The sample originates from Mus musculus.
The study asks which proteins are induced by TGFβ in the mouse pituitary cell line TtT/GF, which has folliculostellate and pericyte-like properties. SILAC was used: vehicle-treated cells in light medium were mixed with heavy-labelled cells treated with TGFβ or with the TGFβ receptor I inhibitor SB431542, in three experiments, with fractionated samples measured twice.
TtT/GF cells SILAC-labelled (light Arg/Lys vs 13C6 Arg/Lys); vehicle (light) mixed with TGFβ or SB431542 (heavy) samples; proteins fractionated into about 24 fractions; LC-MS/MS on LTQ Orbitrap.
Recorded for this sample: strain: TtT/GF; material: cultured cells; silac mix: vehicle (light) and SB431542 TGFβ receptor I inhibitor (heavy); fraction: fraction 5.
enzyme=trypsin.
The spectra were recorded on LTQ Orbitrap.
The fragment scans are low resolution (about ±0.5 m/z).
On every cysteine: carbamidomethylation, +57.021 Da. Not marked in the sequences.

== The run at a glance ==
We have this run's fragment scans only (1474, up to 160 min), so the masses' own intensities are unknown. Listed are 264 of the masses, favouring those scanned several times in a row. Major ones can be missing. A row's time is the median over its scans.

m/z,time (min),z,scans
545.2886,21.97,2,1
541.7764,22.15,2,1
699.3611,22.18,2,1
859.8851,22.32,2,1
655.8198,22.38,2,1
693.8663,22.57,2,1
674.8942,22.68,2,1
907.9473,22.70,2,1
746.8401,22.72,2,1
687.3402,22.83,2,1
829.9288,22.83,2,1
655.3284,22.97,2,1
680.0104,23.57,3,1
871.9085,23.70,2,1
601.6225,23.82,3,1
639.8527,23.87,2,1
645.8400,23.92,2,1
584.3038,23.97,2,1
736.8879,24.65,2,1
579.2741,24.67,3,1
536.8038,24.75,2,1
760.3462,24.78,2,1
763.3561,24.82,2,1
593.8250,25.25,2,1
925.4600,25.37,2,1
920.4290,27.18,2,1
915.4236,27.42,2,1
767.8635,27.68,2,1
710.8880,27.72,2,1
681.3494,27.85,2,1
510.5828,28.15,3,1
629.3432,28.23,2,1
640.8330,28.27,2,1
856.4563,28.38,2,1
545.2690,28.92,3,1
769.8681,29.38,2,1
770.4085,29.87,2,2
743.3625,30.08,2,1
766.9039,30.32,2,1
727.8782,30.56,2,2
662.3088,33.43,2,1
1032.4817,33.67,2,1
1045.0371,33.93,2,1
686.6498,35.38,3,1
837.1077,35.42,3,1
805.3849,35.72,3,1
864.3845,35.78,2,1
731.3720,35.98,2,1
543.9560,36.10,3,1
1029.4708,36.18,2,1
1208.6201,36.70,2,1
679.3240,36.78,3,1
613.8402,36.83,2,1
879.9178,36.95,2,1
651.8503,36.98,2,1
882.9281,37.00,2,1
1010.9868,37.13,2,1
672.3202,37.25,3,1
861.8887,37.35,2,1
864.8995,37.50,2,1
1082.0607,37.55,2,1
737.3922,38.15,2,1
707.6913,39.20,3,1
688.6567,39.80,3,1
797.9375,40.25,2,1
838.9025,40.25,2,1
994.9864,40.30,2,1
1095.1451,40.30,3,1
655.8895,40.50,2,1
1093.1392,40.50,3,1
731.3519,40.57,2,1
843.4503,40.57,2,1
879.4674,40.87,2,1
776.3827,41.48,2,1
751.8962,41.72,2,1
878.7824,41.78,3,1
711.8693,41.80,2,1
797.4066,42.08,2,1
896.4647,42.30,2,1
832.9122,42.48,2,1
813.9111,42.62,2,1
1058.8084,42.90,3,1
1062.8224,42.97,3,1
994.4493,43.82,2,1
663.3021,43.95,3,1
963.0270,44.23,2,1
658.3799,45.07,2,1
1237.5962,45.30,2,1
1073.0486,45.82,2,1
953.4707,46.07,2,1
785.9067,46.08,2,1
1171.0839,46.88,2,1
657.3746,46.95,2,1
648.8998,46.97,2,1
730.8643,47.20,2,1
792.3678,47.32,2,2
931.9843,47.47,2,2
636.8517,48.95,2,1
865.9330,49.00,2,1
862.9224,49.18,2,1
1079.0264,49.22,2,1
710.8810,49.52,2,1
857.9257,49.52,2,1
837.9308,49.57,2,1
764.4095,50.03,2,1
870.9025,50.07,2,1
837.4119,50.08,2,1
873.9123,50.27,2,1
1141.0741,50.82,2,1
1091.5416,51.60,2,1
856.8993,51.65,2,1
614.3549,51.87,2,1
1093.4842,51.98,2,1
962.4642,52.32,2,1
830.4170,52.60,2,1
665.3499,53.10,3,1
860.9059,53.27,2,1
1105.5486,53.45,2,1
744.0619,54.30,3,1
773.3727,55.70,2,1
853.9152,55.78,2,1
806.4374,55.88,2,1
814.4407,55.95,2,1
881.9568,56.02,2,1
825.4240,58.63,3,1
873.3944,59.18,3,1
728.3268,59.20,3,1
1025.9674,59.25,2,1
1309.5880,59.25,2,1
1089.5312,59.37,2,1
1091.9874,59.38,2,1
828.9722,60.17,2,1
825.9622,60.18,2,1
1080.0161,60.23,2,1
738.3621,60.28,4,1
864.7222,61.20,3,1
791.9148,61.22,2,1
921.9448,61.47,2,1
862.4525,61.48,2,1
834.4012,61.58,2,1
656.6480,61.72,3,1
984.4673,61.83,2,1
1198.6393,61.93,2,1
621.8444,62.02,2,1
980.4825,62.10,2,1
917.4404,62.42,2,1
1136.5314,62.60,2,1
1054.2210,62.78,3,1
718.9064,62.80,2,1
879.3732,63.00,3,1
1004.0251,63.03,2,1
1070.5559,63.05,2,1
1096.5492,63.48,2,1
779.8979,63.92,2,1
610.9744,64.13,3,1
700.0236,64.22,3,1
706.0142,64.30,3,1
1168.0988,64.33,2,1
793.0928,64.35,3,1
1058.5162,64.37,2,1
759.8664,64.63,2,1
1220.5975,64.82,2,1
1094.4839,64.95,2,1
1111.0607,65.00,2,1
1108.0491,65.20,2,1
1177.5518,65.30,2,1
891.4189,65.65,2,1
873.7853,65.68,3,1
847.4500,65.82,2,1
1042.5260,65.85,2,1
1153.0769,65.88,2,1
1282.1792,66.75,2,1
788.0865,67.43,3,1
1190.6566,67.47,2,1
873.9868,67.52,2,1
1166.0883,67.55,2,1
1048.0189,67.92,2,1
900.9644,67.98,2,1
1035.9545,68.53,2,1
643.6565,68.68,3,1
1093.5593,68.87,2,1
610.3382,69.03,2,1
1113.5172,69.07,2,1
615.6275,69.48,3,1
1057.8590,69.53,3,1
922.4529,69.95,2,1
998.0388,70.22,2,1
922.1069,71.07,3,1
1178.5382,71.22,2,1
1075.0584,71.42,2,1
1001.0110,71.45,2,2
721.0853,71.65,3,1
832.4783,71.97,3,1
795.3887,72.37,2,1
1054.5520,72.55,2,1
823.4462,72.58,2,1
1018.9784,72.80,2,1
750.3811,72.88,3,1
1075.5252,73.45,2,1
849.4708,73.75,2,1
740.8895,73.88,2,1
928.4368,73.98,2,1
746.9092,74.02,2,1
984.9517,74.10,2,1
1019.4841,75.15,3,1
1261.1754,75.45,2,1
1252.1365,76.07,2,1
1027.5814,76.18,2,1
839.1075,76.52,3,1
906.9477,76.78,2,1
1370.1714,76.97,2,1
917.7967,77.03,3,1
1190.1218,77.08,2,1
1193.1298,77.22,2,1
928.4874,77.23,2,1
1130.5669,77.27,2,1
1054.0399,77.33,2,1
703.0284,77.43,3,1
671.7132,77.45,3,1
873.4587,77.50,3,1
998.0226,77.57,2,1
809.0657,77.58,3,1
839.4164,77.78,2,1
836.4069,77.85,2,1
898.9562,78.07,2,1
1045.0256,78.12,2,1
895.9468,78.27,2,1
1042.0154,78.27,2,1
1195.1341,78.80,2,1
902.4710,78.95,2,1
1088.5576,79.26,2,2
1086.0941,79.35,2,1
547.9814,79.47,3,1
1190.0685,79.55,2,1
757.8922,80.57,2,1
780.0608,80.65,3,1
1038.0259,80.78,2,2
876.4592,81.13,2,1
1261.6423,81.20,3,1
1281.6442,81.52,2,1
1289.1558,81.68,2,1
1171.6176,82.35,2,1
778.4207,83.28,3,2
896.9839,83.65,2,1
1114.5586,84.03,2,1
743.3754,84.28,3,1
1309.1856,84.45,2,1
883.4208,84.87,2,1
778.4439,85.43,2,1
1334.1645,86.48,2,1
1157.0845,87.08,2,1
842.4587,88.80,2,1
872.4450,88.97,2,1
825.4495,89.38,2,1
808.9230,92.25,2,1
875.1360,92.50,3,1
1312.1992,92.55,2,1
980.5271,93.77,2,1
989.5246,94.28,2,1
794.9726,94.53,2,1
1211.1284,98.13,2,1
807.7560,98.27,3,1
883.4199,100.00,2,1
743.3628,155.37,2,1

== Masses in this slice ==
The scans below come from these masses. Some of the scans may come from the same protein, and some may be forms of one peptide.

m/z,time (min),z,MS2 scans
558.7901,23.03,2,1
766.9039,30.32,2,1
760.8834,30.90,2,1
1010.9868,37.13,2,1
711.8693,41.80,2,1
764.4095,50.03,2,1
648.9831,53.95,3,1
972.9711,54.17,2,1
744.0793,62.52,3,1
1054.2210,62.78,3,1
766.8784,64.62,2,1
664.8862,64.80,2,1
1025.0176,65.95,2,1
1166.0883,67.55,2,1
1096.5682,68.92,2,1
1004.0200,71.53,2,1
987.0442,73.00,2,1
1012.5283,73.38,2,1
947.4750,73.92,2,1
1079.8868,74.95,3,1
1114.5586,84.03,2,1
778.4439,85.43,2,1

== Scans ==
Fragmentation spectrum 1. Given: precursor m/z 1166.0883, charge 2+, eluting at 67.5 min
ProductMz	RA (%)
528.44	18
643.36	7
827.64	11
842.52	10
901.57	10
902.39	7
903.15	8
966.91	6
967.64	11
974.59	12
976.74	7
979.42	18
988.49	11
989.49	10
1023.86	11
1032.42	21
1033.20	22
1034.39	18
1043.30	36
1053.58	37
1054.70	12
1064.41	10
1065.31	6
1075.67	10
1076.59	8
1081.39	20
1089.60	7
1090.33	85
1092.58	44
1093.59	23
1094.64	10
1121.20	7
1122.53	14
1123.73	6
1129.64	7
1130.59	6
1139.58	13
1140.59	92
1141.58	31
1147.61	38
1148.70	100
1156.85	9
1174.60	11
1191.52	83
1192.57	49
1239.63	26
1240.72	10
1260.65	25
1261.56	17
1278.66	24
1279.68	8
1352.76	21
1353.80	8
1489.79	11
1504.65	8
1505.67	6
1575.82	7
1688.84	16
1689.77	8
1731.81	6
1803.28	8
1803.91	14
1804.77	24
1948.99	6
Match: FVHSENQHLVSPEALDFLDK(+6)
P(correct): 0.99
Protein: Casein kinase II subunit alpha (Csnk2a1, Q60737)
Interpreted peaks:
| m/z | ion |
|---|---|
| 528.44 | y4 |
| 643.36 | y5 |
| 827.64 | y7 |
| 842.52 | b7 |
| 974.59 | y17^2 |
| 979.42 | b8 |
| 1043.30 | y18^2 |
| 1053.58 | y9 |
| 1054.70 | y9 M+1 |
| 1090.33 | b19^2 |
| 1092.58 | b9 |
| 1093.59 | b9 M+1 |
| 1122.53 | y10-H2O |
| 1140.59 | y10 |
| 1141.58 | y10 M+1 |
| 1156.85 | prec-H2O^2 |
| 1174.60 | b10-NH3 |
| 1191.52 | b10 |
| 1192.57 | b10 M+1 |
| 1239.63 | y11 |
| 1240.72 | y11 M+1 |
| 1260.65 | b11-H2O |
| 1261.56 | b11-H2O M+1 |
| 1278.66 | b11 |
| 1279.68 | b11 M+1 |
| 1352.76 | y12 |
| 1353.80 | y12 M+1 |
| 1489.79 | y13 |
| 1504.65 | b13 |
| 1505.67 | b13 M+1 |
| 1575.82 | b14 |
| 1688.84 | b15 |
| 1689.77 | b15 M+1 |
| 1731.81 | y15 |
| 1803.91 | b16 |

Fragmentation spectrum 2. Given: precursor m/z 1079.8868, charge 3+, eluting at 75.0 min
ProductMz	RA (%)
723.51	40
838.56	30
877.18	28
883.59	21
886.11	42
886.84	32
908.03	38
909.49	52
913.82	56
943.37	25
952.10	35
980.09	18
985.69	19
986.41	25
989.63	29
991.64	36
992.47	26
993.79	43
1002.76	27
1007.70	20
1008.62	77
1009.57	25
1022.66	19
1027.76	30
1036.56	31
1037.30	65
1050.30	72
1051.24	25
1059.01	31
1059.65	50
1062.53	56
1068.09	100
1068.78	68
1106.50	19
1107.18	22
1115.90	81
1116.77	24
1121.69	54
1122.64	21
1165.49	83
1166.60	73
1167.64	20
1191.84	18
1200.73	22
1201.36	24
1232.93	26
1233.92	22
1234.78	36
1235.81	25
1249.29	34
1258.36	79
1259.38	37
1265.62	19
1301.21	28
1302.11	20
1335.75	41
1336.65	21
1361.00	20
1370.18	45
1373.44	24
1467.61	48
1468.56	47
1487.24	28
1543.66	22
Match: TAVIDHHNYDVSDLGQHTLIVADTENLLK(+6)
P(correct): 0.99
Protein: Dolichyl-diphosphooligosaccharide--protein glycosyltransferase 48 kDa subunit (Ddost, O54734)
Interpreted peaks:
| m/z | ion |
|---|---|
| 723.51 | y6 |
| 838.56 | y7 |
| 877.18 | y16-H2O^2 |
| 883.59 | b16^2 |
| 886.11 | y16^2 |
| 909.49 | y8 |
| 913.82 | y24^3 |
| 952.10 | b17^2 or y25^3 |
| 989.63 | y26^3 |
| 1002.76 | b18^2 |
| 1008.62 | y9 |
| 1009.57 | y9 M+1 |
| 1022.66 | y27^3 |
| 1027.76 | y19-H2O^2 |
| 1036.56 | y19^2 |
| 1059.01 | b19^2 |
| 1115.90 | b20^2 |
| 1121.69 | y10 |
| 1122.64 | y10 M+1 |
| 1165.49 | b21^2 |
| 1191.84 | b22-H2O^2 |
| 1200.73 | b22^2 |
| 1232.93 | y22^2 |
| 1234.78 | y11 |
| 1235.81 | y11 M+1 |
| 1258.36 | b23^2 |
| 1265.62 | b11 |
| 1301.21 | y23^2 |
| 1335.75 | y12 |
| 1336.65 | y12 M+1 |
| 1370.18 | y24^2 |
| 1373.44 | b25^2 |
| 1467.61 | b13 |
| 1468.56 | b13 M+1 |
| 1543.66 | b28^2 |

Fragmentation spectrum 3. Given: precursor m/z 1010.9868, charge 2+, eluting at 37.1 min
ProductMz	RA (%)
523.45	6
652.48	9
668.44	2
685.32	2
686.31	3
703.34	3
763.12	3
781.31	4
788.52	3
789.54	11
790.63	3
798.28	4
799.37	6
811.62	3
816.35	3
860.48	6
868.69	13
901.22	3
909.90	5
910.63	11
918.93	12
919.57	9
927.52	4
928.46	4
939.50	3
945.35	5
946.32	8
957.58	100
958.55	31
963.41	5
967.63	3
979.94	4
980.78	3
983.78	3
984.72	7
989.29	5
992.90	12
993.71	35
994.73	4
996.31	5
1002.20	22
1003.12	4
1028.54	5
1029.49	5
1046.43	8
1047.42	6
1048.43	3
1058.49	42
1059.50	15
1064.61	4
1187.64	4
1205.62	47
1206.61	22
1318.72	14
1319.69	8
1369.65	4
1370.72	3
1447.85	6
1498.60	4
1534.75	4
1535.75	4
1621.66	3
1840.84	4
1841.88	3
Match: SPTNSSEIFTPAHEENVR(+6)
P(correct): 0.99
Protein: Mapk-regulated corepressor-interacting protein 1 (Mcrip1, Q3UGS4)
Interpreted peaks:
| m/z | ion |
|---|---|
| 523.45 | y4 |
| 652.48 | y5 |
| 685.32 | b7-H2O |
| 686.31 | b7-NH3 |
| 703.34 | b7 |
| 788.52 | a8 |
| 789.54 | y6 |
| 790.63 | y6 M+1 |
| 799.37 | b8-NH3 |
| 811.62 | y14^2 |
| 816.35 | b8 |
| 860.48 | y7 |
| 868.69 | y15^2 |
| 918.93 | y16^2 |
| 939.50 | y8-H2O |
| 957.58 | y8 |
| 958.55 | y8 M+1 |
| 963.41 | b9 |
| 967.63 | y17^2 |
| 1002.20 | prec-H2O^2 |
| 1046.43 | b10-H2O |
| 1058.49 | y9 |
| 1059.50 | y9 M+1 |
| 1064.61 | b10 |
| 1187.64 | y10-H2O |
| 1205.62 | y10 |
| 1206.61 | y10 M+1 |
| 1318.72 | y11 |
| 1319.69 | y11 M+1 |
| 1369.65 | b13 |
| 1370.72 | b13 M+1 |
| 1447.85 | y12 |
| 1498.60 | b14 |
| 1534.75 | y13 |
| 1535.75 | y13 M+1 |
| 1840.84 | b17 |
| 1841.88 | b17 M+1 |

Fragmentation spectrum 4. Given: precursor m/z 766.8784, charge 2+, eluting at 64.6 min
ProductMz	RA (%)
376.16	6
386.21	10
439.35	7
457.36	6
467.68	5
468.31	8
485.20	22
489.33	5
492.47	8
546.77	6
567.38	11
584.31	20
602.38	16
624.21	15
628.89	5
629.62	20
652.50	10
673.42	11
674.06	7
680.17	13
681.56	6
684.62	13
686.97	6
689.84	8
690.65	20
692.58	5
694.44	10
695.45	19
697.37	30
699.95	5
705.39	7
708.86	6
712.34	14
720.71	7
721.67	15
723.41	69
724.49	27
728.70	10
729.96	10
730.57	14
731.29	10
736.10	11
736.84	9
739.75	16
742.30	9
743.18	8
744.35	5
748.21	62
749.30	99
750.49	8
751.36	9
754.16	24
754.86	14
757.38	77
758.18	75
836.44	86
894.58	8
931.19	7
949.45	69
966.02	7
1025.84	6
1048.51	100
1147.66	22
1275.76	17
Match: CPQVVISFYEER(+6)
P(correct): 0.99
Protein: Chromobox protein homolog 1 (Cbx1, P83917)
Interpreted peaks:
| m/z | ion |
|---|---|
| 386.21 | b3 |
| 439.35 | y3 |
| 457.36 | a4 |
| 468.31 | b4-NH3 |
| 485.20 | b4 |
| 567.38 | b5-NH3 |
| 584.31 | b5 |
| 602.38 | y4 |
| 686.97 | y11^2 |
| 697.37 | b6 |
| 731.29 | y5-H2O |
| 749.30 | y5 |
| 750.49 | y5 M+1 |
| 757.38 | prec-H2O^2 |
| 836.44 | y6 |
| 949.45 | y7 |
| 1048.51 | y8 |
| 1147.66 | y9 |
| 1275.76 | y10 |

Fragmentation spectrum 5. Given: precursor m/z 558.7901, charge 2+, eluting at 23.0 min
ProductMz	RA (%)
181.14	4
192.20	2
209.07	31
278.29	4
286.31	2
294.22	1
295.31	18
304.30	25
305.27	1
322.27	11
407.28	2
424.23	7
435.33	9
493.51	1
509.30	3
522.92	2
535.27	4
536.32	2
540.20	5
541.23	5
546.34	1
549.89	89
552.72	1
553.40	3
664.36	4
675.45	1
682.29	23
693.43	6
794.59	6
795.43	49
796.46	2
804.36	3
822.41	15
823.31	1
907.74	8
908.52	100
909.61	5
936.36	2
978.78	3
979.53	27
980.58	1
Match: HALLEEENR(+6)
P(correct): 0.99
Protein: Plexin-B2 (Plxnb2, B2RXS4)
Interpreted peaks:
| m/z | ion |
|---|---|
| 209.07 | b2 |
| 278.29 | y2-NH3 |
| 294.22 | a3 |
| 295.31 | y2 |
| 304.30 | b3-H2O |
| 322.27 | b3 |
| 424.23 | y3 |
| 435.33 | b4 |
| 535.27 | y4-H2O |
| 546.34 | b5-H2O |
| 549.89 | prec-H2O^2 |
| 553.40 | y4 |
| 664.36 | y5-H2O |
| 682.29 | y5 |
| 693.43 | b6 |
| 795.43 | y6 |
| 796.46 | y6 M+1 |
| 804.36 | b7-H2O |
| 822.41 | b7 |
| 823.31 | b7 M+1 |
| 908.52 | y7 |
| 909.61 | y7 M+1 |
| 936.36 | b8 |
| 979.53 | y8 |
| 980.58 | y8 M+1 |

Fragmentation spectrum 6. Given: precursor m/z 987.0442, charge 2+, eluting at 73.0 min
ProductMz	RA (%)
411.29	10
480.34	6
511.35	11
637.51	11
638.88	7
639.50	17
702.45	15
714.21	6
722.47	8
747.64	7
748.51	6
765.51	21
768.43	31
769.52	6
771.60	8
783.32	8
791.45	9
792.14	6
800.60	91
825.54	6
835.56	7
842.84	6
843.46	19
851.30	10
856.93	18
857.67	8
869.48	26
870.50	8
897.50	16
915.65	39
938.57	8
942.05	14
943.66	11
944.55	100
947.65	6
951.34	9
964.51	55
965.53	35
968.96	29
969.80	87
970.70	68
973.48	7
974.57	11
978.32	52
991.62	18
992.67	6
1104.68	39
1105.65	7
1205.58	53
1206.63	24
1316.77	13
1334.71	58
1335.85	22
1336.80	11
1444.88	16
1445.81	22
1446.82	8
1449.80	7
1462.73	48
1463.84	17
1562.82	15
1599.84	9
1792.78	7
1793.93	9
Match: FLLHQETLPEQLLTER(+6)
P(correct): 0.99
Protein: Nuclear pore complex protein Nup133 (Nup133, Q8R0G9)
Interpreted peaks:
| m/z | ion |
|---|---|
| 411.29 | y3 |
| 511.35 | b4 |
| 637.51 | y5 |
| 639.50 | b5 |
| 765.51 | y6 |
| 768.43 | b6 |
| 769.52 | b6 M+1 |
| 791.45 | y13-H2O^2 |
| 800.60 | y13^2 |
| 856.93 | y14^2 |
| 869.48 | b7 |
| 870.50 | b7 M+1 |
| 964.51 | b8-H2O |
| 965.53 | b8-H2O M+1 |
| 973.48 | y8-H2O |
| 974.57 | y8-NH3 |
| 978.32 | prec-H2O^2 |
| 991.62 | y8 |
| 992.67 | y8 M+1 |
| 1104.68 | y9 |
| 1105.65 | y9 M+1 |
| 1205.58 | y10 |
| 1206.63 | y10 M+1 |
| 1316.77 | y11-H2O |
| 1334.71 | y11 |
| 1335.85 | y11 M+1 |
| 1444.88 | y12-H2O |
| 1445.81 | y12-NH3 |
| 1446.82 | y12-NH3 M+1 |
| 1449.80 | b12 |
| 1462.73 | y12 |
| 1463.84 | y12 M+1 |
| 1562.82 | b13 |
| 1599.84 | y13 |

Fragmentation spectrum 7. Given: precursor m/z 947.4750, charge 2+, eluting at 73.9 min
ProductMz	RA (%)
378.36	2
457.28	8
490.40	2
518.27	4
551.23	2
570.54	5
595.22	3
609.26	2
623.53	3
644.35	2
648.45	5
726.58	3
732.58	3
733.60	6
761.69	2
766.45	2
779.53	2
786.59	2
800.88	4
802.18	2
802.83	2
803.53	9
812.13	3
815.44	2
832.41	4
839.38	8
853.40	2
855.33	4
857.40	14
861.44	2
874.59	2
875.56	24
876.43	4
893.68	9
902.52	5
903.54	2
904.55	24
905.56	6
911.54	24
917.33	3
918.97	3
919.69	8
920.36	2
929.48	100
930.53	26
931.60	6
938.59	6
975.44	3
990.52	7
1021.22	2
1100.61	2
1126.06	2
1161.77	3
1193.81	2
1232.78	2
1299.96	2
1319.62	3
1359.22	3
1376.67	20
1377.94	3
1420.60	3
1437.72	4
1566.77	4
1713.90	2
Match: AISFVGSNQAGEYIFER(+6)
P(correct): 0.99
Protein: Methylmalonate-semialdehyde/malonate-semialdehyde dehydrogenase [acylating], mitochondrial (Aldh6a1, Q9EQ20)
Interpreted peaks:
| m/z | ion |
|---|---|
| 457.28 | y3 |
| 490.40 | a5 |
| 518.27 | b5 |
| 570.54 | y4 |
| 733.60 | y5 |
| 812.13 | y14^2 |
| 902.52 | y7-NH3 |
| 903.54 | y7-NH3 M+1 |
| 904.55 | b9 |
| 905.56 | b9 M+1 |
| 938.59 | prec-H2O^2 |
| 975.44 | b10 |
| 990.52 | y8 |
| 1100.61 | y9-H2O |
| 1319.62 | y11 |
| 1376.67 | y12 |
| 1437.72 | b14 |
| 1566.77 | b15-H2O |
| 1713.90 | b16 |

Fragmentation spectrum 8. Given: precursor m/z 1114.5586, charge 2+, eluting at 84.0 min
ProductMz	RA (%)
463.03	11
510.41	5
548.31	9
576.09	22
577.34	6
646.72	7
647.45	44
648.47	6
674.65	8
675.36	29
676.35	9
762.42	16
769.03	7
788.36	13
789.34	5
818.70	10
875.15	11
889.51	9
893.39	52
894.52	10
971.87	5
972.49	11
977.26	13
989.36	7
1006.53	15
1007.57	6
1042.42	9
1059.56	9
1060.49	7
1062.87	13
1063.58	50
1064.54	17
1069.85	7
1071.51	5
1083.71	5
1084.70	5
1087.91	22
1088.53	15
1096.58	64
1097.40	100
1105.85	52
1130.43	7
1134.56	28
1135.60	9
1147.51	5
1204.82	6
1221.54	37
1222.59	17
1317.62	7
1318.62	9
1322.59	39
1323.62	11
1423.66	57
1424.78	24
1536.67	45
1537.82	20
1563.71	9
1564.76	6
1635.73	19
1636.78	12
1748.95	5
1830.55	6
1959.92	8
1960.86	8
Match: QFGFIVLTTSAGIMDHEEAR(+6)
P(correct): 0.99
Protein: Small ribosomal subunit protein uS8 (Rps15a, P62245)
Interpreted peaks:
| m/z | ion |
|---|---|
| 463.03 | b4-NH3 |
| 510.41 | y4 |
| 576.09 | b5-NH3 |
| 647.45 | y5 |
| 648.47 | y5 M+1 |
| 675.36 | b6-NH3 |
| 676.35 | b6-NH3 M+1 |
| 762.42 | y6 |
| 769.03 | y14^2 |
| 788.36 | b7-NH3 |
| 789.34 | b7-NH3 M+1 |
| 818.70 | y15^2 |
| 875.15 | y16^2 |
| 889.51 | b8-NH3 |
| 893.39 | y7 |
| 894.52 | y7 M+1 |
| 977.26 | y18^2 |
| 1006.53 | y8 |
| 1063.58 | y9 |
| 1064.54 | y9 M+1 |
| 1105.85 | prec-H2O^2 |
| 1134.56 | y10 |
| 1135.60 | y10 M+1 |
| 1147.51 | b11-H2O |
| 1204.82 | b12-H2O |
| 1221.54 | y11 |
| 1317.62 | b13-H2O |
| 1318.62 | b13-NH3 |
| 1322.59 | y12 |
| 1323.62 | y12 M+1 |
| 1423.66 | y13 |
| 1424.78 | y13 M+1 |
| 1536.67 | y14 |
| 1537.82 | y14 M+1 |
| 1563.71 | b15-H2O |
| 1635.73 | y15 |
| 1636.78 | y15 M+1 |
| 1748.95 | y16 |
| 1959.92 | b18-NH3 |
| 1960.86 | b18-NH3 M+1 |

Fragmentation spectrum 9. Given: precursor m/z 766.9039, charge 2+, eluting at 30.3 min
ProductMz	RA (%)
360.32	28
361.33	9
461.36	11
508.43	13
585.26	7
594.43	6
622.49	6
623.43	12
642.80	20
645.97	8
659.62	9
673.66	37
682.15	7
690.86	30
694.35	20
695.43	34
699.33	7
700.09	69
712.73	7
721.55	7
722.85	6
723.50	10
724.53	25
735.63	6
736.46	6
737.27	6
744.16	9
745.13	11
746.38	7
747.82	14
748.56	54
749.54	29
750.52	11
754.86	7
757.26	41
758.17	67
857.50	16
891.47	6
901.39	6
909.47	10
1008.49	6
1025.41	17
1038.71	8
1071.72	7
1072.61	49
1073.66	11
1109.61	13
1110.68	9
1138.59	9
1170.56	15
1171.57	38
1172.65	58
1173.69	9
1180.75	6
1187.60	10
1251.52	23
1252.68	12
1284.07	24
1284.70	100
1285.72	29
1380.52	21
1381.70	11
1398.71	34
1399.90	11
Match: K(+6)NPDSQYGELIEK(+6)
P(correct): 0.99
Protein: UMP-CMP kinase (Cmpk1, Q9DBP5)
Interpreted peaks:
| m/z | ion |
|---|---|
| 461.36 | b4 |
| 508.43 | y4 |
| 585.26 | y10-H2O^2 |
| 594.43 | y10^2 |
| 642.80 | y11^2 |
| 690.86 | b12^2 or y12-H2O^2 |
| 694.35 | y6 |
| 700.09 | y12^2 |
| 758.17 | prec-H2O^2 |
| 857.50 | y7 |
| 1008.49 | b9-NH3 |
| 1025.41 | b9 |
| 1072.61 | y9 |
| 1073.66 | y9 M+1 |
| 1138.59 | b10 |
| 1170.56 | y10-NH3 |
| 1187.60 | y10 |
| 1251.52 | b11 |
| 1252.68 | b11 M+1 |
| 1284.70 | y11 |
| 1285.72 | y11 M+1 |
| 1398.71 | y12 |
| 1399.90 | y12 M+1 |

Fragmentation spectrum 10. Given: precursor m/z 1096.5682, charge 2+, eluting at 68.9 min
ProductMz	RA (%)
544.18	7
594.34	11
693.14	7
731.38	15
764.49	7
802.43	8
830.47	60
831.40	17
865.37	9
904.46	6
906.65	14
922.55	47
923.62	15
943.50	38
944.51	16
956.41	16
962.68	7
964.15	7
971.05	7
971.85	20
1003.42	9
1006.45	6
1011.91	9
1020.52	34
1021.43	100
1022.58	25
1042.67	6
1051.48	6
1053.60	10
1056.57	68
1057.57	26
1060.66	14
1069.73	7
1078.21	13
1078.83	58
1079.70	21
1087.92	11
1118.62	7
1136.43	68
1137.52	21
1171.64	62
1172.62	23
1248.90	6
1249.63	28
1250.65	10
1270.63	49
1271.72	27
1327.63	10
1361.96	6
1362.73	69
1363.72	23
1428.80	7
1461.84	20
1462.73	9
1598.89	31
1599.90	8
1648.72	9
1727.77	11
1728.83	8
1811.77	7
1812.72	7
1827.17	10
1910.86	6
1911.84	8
Match: LHDVEHVLIDVGTGYYVEK(+6)
P(correct): 0.99
Protein: Prefoldin subunit 5 (Pfdn5, Q9WU28)
Interpreted peaks:
| m/z | ion |
|---|---|
| 544.18 | y4 |
| 594.34 | b5 |
| 731.38 | b6 |
| 764.49 | y6 |
| 802.43 | a7 |
| 830.47 | b7 |
| 831.40 | b7 M+1 |
| 865.37 | y7 |
| 904.46 | y8-H2O |
| 906.65 | b16^2 |
| 922.55 | y8 |
| 923.62 | y8 M+1 |
| 943.50 | b8 |
| 944.51 | b8 M+1 |
| 962.68 | y17-H2O^2 |
| 971.85 | y17^2 |
| 1020.52 | b18^2 |
| 1021.43 | y9 |
| 1022.58 | y9 M+1 |
| 1056.57 | b9 |
| 1057.57 | b9 M+1 |
| 1118.62 | y10-H2O |
| 1136.43 | y10 |
| 1137.52 | y10 M+1 |
| 1171.64 | b10 |
| 1172.62 | b10 M+1 |
| 1249.63 | y11 |
| 1250.65 | y11 M+1 |
| 1270.63 | b11 |
| 1271.72 | b11 M+1 |
| 1327.63 | b12 |
| 1362.73 | y12 |
| 1363.72 | y12 M+1 |
| 1428.80 | b13 |
| 1461.84 | y13 |
| 1462.73 | y13 M+1 |
| 1598.89 | y14 |
| 1599.90 | y14 M+1 |
| 1648.72 | b15 |
| 1727.77 | y15 |
| 1728.83 | y15 M+1 |
| 1811.77 | b16 |
| 1812.72 | b16 M+1 |
| 1910.86 | b17 |
| 1911.84 | b17 M+1 |

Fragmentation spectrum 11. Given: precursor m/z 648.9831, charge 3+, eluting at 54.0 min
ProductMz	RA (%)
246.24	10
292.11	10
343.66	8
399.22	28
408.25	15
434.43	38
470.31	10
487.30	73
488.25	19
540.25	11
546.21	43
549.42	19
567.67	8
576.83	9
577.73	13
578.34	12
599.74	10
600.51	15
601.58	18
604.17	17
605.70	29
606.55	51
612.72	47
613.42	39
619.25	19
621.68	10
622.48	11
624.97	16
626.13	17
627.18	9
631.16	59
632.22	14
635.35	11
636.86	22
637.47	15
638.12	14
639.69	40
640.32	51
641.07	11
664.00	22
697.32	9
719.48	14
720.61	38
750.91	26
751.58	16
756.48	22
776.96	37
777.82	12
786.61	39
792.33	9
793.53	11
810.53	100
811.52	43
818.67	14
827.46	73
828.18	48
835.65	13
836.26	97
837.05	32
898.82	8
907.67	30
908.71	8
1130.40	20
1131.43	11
Match: MCTLIDK(+6)FDEHDGPVR(+6)
P(correct): 0.99
Protein: Coatomer subunit alpha (Copa, Q8CIE6)
Interpreted peaks:
| m/z | ion |
|---|---|
| 292.11 | b2 |
| 343.66 | y6^2 |
| 408.25 | y7^2 |
| 434.43 | y4 |
| 549.42 | y5 |
| 606.55 | y10^2 |
| 619.25 | b5 |
| 664.00 | y11^2 |
| 720.61 | y12^2 |
| 756.48 | b12^2 |
| 776.96 | y13^2 |
| 827.46 | y14^2 |
| 907.67 | y15^2 |
| 1130.40 | b9 |
| 1131.43 | b9 M+1 |

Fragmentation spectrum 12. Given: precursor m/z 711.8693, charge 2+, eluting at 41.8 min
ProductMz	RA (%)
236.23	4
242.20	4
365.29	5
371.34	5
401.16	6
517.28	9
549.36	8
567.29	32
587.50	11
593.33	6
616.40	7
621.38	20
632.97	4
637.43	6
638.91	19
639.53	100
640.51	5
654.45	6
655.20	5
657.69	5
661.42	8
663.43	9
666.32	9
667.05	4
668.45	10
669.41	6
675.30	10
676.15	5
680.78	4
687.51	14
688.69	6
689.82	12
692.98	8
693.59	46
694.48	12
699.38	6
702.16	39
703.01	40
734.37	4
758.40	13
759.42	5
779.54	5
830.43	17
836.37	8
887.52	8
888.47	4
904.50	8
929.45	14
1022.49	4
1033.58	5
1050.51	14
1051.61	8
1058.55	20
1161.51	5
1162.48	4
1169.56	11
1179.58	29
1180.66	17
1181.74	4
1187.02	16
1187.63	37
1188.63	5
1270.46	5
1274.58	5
Match: TK(+6)EEVNEWFTK(+6)
P(correct): 0.99
Protein: mRNA turnover protein 4 homolog (Mrto4, Q9D0I8)
Interpreted peaks:
| m/z | ion |
|---|---|
| 365.29 | b3 |
| 401.16 | y3 |
| 587.50 | y4 |
| 593.33 | b5 |
| 661.42 | y10^2 |
| 699.38 | y5-NH3 |
| 703.01 | prec-H2O^2 |
| 830.43 | y6 |
| 836.37 | b7 |
| 929.45 | y7 |
| 1022.49 | b8 |
| 1058.55 | y8 |
| 1169.56 | b9 |
| 1187.63 | y9 |
| 1188.63 | y9 M+1 |

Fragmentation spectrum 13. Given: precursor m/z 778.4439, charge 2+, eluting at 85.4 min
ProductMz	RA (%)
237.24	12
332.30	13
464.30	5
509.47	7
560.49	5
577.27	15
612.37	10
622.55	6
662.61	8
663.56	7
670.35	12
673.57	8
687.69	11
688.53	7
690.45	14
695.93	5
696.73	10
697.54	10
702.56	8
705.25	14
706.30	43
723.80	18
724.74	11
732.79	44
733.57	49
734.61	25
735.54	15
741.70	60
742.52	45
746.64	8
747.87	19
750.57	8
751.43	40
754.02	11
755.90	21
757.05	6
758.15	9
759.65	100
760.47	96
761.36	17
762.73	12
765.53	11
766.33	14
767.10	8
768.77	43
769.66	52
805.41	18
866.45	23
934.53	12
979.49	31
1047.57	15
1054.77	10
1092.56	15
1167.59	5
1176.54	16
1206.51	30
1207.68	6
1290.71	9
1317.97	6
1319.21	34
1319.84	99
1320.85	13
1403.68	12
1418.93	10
Match: HVLNLLDEIENIK(+6)
P(correct): 0.99
Protein: Exocyst complex component 4 (Exoc4, O35382)
Interpreted peaks:
| m/z | ion |
|---|---|
| 332.30 | b3-H2O |
| 464.30 | b4 |
| 577.27 | b5 |
| 690.45 | b6 |
| 702.56 | b12^2 |
| 751.43 | y6 |
| 769.66 | prec-H2O^2 |
| 805.41 | b7 |
| 866.45 | y7 |
| 934.53 | b8 |
| 979.49 | y8 |
| 1047.57 | b9 |
| 1092.56 | y9 |
| 1176.54 | b10 |
| 1206.51 | y10 |
| 1207.68 | y10 M+1 |
| 1290.71 | b11 |
| 1319.84 | y11 |
| 1320.85 | y11 M+1 |
| 1403.68 | b12 |

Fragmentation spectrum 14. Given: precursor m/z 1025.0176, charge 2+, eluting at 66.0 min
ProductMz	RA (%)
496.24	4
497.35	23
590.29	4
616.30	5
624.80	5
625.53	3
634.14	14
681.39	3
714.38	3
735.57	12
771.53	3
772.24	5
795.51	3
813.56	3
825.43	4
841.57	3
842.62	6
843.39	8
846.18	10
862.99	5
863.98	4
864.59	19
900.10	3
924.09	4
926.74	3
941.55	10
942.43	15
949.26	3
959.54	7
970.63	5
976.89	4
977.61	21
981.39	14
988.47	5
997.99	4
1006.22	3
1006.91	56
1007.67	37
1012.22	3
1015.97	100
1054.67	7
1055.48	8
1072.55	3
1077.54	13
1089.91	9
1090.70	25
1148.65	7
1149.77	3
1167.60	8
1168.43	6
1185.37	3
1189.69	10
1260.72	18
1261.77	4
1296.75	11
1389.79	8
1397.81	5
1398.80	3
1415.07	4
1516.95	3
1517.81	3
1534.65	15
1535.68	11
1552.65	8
Match: QTETSLEAVLLETHPCSK(+6)
P(correct): 0.99
Protein: Proteasome assembly chaperone 1 (Psmg1, Q9JK23)
Interpreted peaks:
| m/z | ion |
|---|---|
| 497.35 | y4 |
| 616.30 | y5-H2O |
| 735.57 | y6 |
| 771.53 | b7-H2O |
| 795.51 | y14^2 |
| 843.39 | b8-NH3 |
| 846.18 | y15^2 |
| 864.59 | y7 |
| 941.55 | b9-H2O |
| 942.43 | b9-NH3 |
| 977.61 | y8 |
| 1015.97 | prec-H2O^2 |
| 1054.67 | b10-H2O |
| 1090.70 | y9 |
| 1167.60 | b11-H2O |
| 1168.43 | b11-H2O M+1 |
| 1189.69 | y10 |
| 1260.72 | y11 |
| 1261.77 | y11 M+1 |
| 1296.75 | b12-H2O |
| 1389.79 | y12 |
| 1397.81 | b13-H2O |

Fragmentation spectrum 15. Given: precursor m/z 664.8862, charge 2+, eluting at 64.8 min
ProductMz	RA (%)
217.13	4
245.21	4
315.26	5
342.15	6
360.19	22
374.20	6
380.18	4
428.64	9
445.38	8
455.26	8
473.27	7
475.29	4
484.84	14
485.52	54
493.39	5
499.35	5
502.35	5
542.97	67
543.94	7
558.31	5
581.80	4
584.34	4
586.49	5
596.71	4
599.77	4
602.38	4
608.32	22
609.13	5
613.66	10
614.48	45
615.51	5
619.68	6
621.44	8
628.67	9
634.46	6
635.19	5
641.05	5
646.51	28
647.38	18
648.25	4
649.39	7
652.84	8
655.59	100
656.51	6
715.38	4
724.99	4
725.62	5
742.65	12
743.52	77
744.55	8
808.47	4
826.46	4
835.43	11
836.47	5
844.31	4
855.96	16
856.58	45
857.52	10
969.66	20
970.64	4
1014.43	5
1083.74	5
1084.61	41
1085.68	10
Match: LMDLLEEGLK(+6)R(+6)
P(correct): 0.99
Protein: Arginine--tRNA ligase, cytoplasmic (Rars1, Q9D0I9)
Interpreted peaks:
| m/z | ion |
|---|---|
| 217.13 | a2 |
| 245.21 | b2 |
| 315.26 | y2 |
| 342.15 | b3-H2O |
| 360.19 | b3 |
| 445.38 | a4 |
| 455.26 | b4-H2O |
| 473.27 | b4 |
| 485.52 | y4 or y8^2 |
| 542.97 | y9^2 |
| 586.49 | b5 |
| 608.32 | y10^2 |
| 614.48 | y5 |
| 615.51 | y5 M+1 |
| 655.59 | prec-H2O^2 |
| 715.38 | b6 |
| 743.52 | y6 |
| 744.55 | y6 M+1 |
| 826.46 | b7-H2O |
| 856.58 | y7 |
| 857.52 | y7 M+1 |
| 969.66 | y8 |
| 970.64 | y8 M+1 |
| 1014.43 | b9 |
| 1084.61 | y9 |
| 1085.68 | y9 M+1 |

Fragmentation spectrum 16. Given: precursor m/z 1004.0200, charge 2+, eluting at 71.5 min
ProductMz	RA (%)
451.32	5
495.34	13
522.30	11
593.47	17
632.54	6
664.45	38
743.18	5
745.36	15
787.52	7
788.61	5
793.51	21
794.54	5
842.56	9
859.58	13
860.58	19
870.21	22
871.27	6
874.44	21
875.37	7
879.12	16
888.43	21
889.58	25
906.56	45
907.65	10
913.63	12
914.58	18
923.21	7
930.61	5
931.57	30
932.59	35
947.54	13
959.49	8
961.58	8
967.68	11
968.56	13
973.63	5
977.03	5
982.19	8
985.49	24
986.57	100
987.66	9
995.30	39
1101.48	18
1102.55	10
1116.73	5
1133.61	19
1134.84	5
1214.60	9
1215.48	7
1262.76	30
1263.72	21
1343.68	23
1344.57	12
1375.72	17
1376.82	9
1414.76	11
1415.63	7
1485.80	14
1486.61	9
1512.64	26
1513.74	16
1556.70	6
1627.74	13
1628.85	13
Match: LHEDHLEQVLEAAAQAAR(+6)
P(correct): 0.99
Protein: Exosome complex component RRP41 (Exosc4, Q921I9)
Interpreted peaks:
| m/z | ion |
|---|---|
| 451.32 | y4 |
| 495.34 | b4 |
| 522.30 | y5 |
| 593.47 | y6 |
| 664.45 | y7 |
| 745.36 | b6 |
| 793.51 | y8 |
| 794.54 | y8 M+1 |
| 874.44 | b7 |
| 875.37 | b7 M+1 |
| 879.12 | y16^2 |
| 888.43 | y9-H2O |
| 889.58 | y9-NH3 |
| 906.56 | y9 |
| 907.65 | y9 M+1 |
| 947.54 | y17^2 |
| 985.49 | b8-NH3 |
| 995.30 | prec-H2O^2 |
| 1101.48 | b9 |
| 1102.55 | b9 M+1 |
| 1116.73 | y11-NH3 |
| 1133.61 | y11 |
| 1214.60 | b10 |
| 1215.48 | b10 M+1 |
| 1262.76 | y12 |
| 1263.72 | y12 M+1 |
| 1343.68 | b11 |
| 1344.57 | b11 M+1 |
| 1375.72 | y13 |
| 1376.82 | y13 M+1 |
| 1414.76 | b12 |
| 1415.63 | b12 M+1 |
| 1485.80 | b13 |
| 1486.61 | b13 M+1 |
| 1512.64 | y14 |
| 1513.74 | y14 M+1 |
| 1556.70 | b14 |
| 1627.74 | y15 |
| 1628.85 | y15 M+1 |

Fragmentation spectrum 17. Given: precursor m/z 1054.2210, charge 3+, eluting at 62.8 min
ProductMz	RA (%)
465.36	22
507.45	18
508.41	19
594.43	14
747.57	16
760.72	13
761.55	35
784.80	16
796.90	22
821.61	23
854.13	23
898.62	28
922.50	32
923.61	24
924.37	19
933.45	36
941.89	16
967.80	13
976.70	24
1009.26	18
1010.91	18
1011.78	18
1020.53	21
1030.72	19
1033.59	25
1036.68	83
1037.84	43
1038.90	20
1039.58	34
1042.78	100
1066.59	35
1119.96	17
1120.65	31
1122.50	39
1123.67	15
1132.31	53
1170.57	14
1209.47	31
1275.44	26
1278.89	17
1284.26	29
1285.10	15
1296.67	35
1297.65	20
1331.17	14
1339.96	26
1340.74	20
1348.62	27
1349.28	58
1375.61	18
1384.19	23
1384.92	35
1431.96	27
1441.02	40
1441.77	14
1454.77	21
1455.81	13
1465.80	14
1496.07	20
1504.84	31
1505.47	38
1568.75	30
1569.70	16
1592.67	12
Match: K(+6)PTPIQLNPAPDGSAVNGTSSAETNLEALQK(+6)
P(correct): 0.99
Protein: Dual specificity mitogen-activated protein kinase kinase 1 (Map2k1, P31938)
Interpreted peaks:
| m/z | ion |
|---|---|
| 465.36 | y4 |
| 594.43 | y5 |
| 747.57 | b15^2 |
| 784.80 | y15^2 |
| 796.90 | b16^2 |
| 854.13 | b17^2 |
| 898.62 | b8 |
| 922.50 | y8 |
| 923.61 | y8 M+1 |
| 933.45 | b19^2 |
| 941.89 | y19^2 |
| 976.70 | b20^2 |
| 1033.59 | y9-H2O |
| 1066.59 | b10 |
| 1119.96 | b23^2 |
| 1122.50 | y10 |
| 1123.67 | y10 M+1 |
| 1132.31 | y23^2 |
| 1170.57 | b24^2 |
| 1209.47 | y11 |
| 1284.26 | b26^2 |
| 1296.67 | y12 |
| 1297.65 | y12 M+1 |
| 1348.62 | b27^2 |
| 1375.61 | b28-NH3^2 or b28-H2O^2 |
| 1384.19 | b28^2 |
| 1441.02 | b29^2 |
| 1454.77 | y14 |
| 1455.81 | y14 M+1 |
| 1504.84 | b30^2 |
| 1568.75 | y15 |
| 1569.70 | y15 M+1 |

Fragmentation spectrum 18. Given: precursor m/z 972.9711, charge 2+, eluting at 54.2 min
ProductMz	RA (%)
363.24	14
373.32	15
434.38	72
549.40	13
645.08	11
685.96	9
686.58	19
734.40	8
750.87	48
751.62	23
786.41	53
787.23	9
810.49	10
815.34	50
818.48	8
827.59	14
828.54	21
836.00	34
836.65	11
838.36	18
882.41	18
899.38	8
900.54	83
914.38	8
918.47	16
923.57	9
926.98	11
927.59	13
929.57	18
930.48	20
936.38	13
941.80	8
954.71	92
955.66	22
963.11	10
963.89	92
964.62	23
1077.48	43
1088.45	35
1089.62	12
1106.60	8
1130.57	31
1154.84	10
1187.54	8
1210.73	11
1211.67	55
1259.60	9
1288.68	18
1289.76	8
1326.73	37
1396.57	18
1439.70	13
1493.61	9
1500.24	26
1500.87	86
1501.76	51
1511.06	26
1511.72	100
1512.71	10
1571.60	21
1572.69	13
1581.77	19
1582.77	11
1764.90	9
The same neutral mass as scan 11, at another charge and at about the same time. The peaks in common include that scan's b9, y4, y5 and y14^2.
Match: MCTLIDK(+6)FDEHDGPVR(+6)
P(correct): 0.99
Protein: Coatomer subunit alpha (Copa, Q8CIE6)
Interpreted peaks:
| m/z | ion |
|---|---|
| 434.38 | y4 |
| 549.40 | y5 |
| 686.58 | y6 |
| 734.40 | b6 |
| 815.34 | y7 |
| 818.48 | y14-H2O^2 |
| 827.59 | y14^2 |
| 930.48 | y8 |
| 963.89 | prec-H2O^2 |
| 1077.48 | y9 |
| 1130.57 | b9 |
| 1211.67 | y10 |
| 1259.60 | b10 |
| 1326.73 | y11 |
| 1396.57 | b11 |
| 1439.70 | y12 |
| 1493.61 | b12-H2O |
| 1511.72 | b12 |
| 1512.71 | b12 M+1 |
| 1764.90 | b15 |

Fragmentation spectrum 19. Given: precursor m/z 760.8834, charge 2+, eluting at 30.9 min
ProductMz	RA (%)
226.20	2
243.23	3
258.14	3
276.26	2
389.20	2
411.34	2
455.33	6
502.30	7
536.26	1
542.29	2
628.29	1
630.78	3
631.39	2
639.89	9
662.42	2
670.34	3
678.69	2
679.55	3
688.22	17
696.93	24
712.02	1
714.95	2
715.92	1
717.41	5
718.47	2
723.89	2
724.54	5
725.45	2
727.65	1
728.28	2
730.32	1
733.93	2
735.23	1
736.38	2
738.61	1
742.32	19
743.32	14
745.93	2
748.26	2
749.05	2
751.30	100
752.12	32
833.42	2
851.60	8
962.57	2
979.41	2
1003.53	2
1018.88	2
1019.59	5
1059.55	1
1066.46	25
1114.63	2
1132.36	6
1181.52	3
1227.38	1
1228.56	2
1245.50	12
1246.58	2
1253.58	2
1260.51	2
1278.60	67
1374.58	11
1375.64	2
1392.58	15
Match: KNPDSQYGELIEK
P(correct): 0.99
Protein: UMP-CMP kinase (Cmpk1, Q9DBP5)
Interpreted peaks:
| m/z | ion |
|---|---|
| 226.20 | b2-NH3 |
| 243.23 | b2 |
| 258.14 | y2-H2O |
| 276.26 | y2 |
| 389.20 | y3 |
| 455.33 | b4 |
| 502.30 | y4 |
| 542.29 | b5 |
| 631.39 | y5 |
| 639.89 | y11^2 |
| 688.22 | y6 |
| 696.93 | y12^2 |
| 851.60 | y7 |
| 962.57 | y8-NH3 |
| 979.41 | y8 |
| 1019.59 | b9 |
| 1066.46 | y9 |
| 1114.63 | b10-H2O |
| 1132.36 | b10 |
| 1181.52 | y10 |
| 1245.50 | b11 |
| 1246.58 | b11 M+1 |
| 1278.60 | y11 |
| 1374.58 | b12 |
| 1392.58 | y12 |

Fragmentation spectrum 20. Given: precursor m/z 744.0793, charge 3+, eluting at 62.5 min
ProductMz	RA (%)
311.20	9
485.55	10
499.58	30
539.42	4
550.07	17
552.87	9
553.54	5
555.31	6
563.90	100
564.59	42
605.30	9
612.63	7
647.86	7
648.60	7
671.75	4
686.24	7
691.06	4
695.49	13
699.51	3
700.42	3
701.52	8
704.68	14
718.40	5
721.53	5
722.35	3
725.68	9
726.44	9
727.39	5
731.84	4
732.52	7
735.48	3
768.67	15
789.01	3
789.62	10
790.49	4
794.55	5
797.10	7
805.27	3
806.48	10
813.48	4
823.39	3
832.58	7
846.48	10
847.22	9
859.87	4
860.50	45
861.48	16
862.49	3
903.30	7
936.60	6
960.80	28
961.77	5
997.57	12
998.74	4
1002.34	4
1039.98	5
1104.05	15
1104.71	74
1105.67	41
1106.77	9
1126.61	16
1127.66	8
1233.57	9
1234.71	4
Match: R(+6)LEAELAAHEPAIQGVLDTGK(+6)
P(correct): 0.99
Protein: Spectrin alpha chain, non-erythrocytic 1 (Sptan1, P16546)
Interpreted peaks:
| m/z | ion |
|---|---|
| 311.20 | y3 |
| 539.42 | y5 |
| 552.87 | y11^2 |
| 563.90 | b10^2 |
| 605.30 | b5 |
| 647.86 | b12^2 |
| 695.49 | y7 |
| 700.42 | b6-H2O |
| 704.68 | b13^2 |
| 718.40 | b6 |
| 721.53 | y14^2 |
| 768.67 | b14^2 |
| 789.62 | b7 |
| 790.49 | b7 M+1 |
| 797.10 | b15^2 |
| 806.48 | y8-NH3 |
| 813.48 | y16^2 |
| 823.39 | y8 |
| 846.48 | b16^2 |
| 860.50 | b8 |
| 861.48 | b8 M+1 |
| 936.60 | y9 |
| 960.80 | b18^2 |
| 997.57 | b9 |
| 998.74 | b9 M+1 |
| 1104.71 | y11 |
| 1105.67 | y11 M+1 |
| 1126.61 | b10 |
| 1127.66 | b10 M+1 |
| 1233.57 | y12 |
| 1234.71 | y12 M+1 |

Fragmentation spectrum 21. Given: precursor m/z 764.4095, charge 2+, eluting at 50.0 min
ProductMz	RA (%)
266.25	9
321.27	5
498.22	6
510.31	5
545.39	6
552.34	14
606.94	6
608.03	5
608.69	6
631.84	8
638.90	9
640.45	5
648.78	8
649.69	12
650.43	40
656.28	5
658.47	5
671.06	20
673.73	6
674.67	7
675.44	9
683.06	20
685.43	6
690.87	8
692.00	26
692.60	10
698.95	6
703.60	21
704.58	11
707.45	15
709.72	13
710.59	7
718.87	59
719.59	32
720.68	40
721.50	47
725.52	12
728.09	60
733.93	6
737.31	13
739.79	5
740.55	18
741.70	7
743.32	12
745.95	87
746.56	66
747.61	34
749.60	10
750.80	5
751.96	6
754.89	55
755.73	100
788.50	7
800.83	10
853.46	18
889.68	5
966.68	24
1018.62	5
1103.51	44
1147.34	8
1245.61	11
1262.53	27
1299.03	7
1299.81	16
Match: NNPVHLITEEDLK(+6)
P(correct): 0.99
Protein: E3 UFM1-protein ligase 1 (Ufl1, Q8CCJ3)
Interpreted peaks:
| m/z | ion |
|---|---|
| 266.25 | y2 |
| 510.31 | y4 |
| 545.39 | b5-NH3 |
| 552.34 | y9^2 |
| 650.43 | y11^2 |
| 658.47 | b6-NH3 |
| 675.44 | b6 |
| 707.45 | y12^2 |
| 740.55 | y6 |
| 741.70 | y6 M+1 |
| 755.73 | prec-H2O^2 |
| 788.50 | b7 |
| 853.46 | y7 |
| 889.68 | b8 |
| 966.68 | y8 |
| 1018.62 | b9 |
| 1103.51 | y9 |
| 1245.61 | b11-NH3 |
| 1262.53 | b11 |
| 1299.81 | y11 |

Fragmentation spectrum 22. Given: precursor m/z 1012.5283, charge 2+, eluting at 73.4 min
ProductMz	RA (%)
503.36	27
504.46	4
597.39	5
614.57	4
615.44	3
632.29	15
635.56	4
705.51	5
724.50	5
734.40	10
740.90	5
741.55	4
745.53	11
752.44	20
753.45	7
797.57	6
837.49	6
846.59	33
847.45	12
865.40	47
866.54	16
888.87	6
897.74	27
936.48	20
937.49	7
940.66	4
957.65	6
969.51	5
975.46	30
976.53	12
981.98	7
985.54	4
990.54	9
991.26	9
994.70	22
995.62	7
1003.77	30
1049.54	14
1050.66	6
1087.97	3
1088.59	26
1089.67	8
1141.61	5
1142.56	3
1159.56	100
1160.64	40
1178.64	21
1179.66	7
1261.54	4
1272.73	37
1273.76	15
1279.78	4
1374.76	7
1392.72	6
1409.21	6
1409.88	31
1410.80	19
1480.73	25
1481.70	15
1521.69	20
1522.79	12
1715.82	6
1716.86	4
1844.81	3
Match: TEAEIAHIALETLEGHQR(+6)
P(correct): 0.99
Protein: Flotillin-1 (Flot1, O08917)
Interpreted peaks:
| m/z | ion |
|---|---|
| 503.36 | y4 |
| 504.46 | y4 M+1 |
| 597.39 | b6-H2O |
| 632.29 | y5 |
| 705.51 | y12^2 |
| 724.50 | a7 |
| 734.40 | b7-H2O |
| 740.90 | y13^2 |
| 745.53 | y6 |
| 752.44 | b7 |
| 753.45 | b7 M+1 |
| 797.57 | y14^2 |
| 837.49 | a8 |
| 846.59 | y7 |
| 865.40 | b8 |
| 866.54 | b8 M+1 |
| 897.74 | y16^2 |
| 936.48 | b9 |
| 937.49 | b9 M+1 |
| 975.46 | y8 |
| 976.53 | y8 M+1 |
| 1003.77 | prec-H2O^2 |
| 1049.54 | b10 |
| 1050.66 | b10 M+1 |
| 1088.59 | y9 |
| 1089.67 | y9 M+1 |
| 1141.61 | y10-H2O |
| 1159.56 | y10 |
| 1160.64 | y10 M+1 |
| 1178.64 | b11 |
| 1179.66 | b11 M+1 |
| 1261.54 | b12-H2O |
| 1272.73 | y11 |
| 1273.76 | y11 M+1 |
| 1279.78 | b12 |
| 1374.76 | b13-H2O |
| 1409.88 | y12 |
| 1410.80 | y12 M+1 |
| 1480.73 | y13 |
| 1481.70 | y13 M+1 |
| 1521.69 | b14 |
| 1522.79 | b14 M+1 |
| 1715.82 | b16 |
| 1716.86 | b16 M+1 |

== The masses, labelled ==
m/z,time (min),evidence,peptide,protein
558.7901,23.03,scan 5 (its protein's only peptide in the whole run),HALLEEENR(+6),Plxnb2 (rests on one peptide)
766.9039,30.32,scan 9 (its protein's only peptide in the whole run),K(+6)NPDSQYGELIEK(+6),Cmpk1 (rests on one peptide)
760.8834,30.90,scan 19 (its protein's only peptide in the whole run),KNPDSQYGELIEK,Cmpk1 (rests on one peptide)
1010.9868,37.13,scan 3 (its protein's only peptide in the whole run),SPTNSSEIFTPAHEENVR(+6),Mcrip1 (rests on one peptide)
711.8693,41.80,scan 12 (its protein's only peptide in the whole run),TK(+6)EEVNEWFTK(+6),Mrto4 (rests on one peptide)
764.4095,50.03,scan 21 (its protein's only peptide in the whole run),NNPVHLITEEDLK(+6),Ufl1 (rests on one peptide)
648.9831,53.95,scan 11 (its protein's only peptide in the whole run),MCTLIDK(+6)FDEHDGPVR(+6),Copa (rests on one peptide)
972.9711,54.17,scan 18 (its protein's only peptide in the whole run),MCTLIDK(+6)FDEHDGPVR(+6),Copa (rests on one peptide)
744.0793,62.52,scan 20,R(+6)LEAELAAHEPAIQGVLDTGK(+6),Sptan1
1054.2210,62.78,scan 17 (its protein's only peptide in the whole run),K(+6)PTPIQLNPAPDGSAVNGTSSAETNLEALQK(+6),Map2k1 (rests on one peptide)
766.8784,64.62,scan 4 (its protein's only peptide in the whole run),CPQVVISFYEER(+6),Cbx1 (rests on one peptide)
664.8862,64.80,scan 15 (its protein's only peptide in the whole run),LMDLLEEGLK(+6)R(+6),Rars1 (rests on one peptide)
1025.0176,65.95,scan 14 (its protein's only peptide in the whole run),QTETSLEAVLLETHPCSK(+6),Psmg1 (rests on one peptide)
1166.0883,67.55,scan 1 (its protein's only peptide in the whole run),FVHSENQHLVSPEALDFLDK(+6),Csnk2a1 (rests on one peptide)
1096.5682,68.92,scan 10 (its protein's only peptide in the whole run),LHDVEHVLIDVGTGYYVEK(+6),Pfdn5 (rests on one peptide)
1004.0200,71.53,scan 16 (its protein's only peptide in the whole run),LHEDHLEQVLEAAAQAAR(+6),Exosc4 (rests on one peptide)
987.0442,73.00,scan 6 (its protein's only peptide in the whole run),FLLHQETLPEQLLTER(+6),Nup133 (rests on one peptide)
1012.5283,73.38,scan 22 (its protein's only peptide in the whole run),TEAEIAHIALETLEGHQR(+6),Flot1 (rests on one peptide)
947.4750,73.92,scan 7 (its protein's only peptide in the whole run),AISFVGSNQAGEYIFER(+6),Aldh6a1 (rests on one peptide)
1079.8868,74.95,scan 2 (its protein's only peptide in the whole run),TAVIDHHNYDVSDLGQHTLIVADTENLLK(+6),Ddost (rests on one peptide)
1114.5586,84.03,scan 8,QFGFIVLTTSAGIMDHEEAR(+6),Rps15a
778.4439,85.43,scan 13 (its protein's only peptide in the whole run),HVLNLLDEIENIK(+6),Exoc4 (rests on one peptide)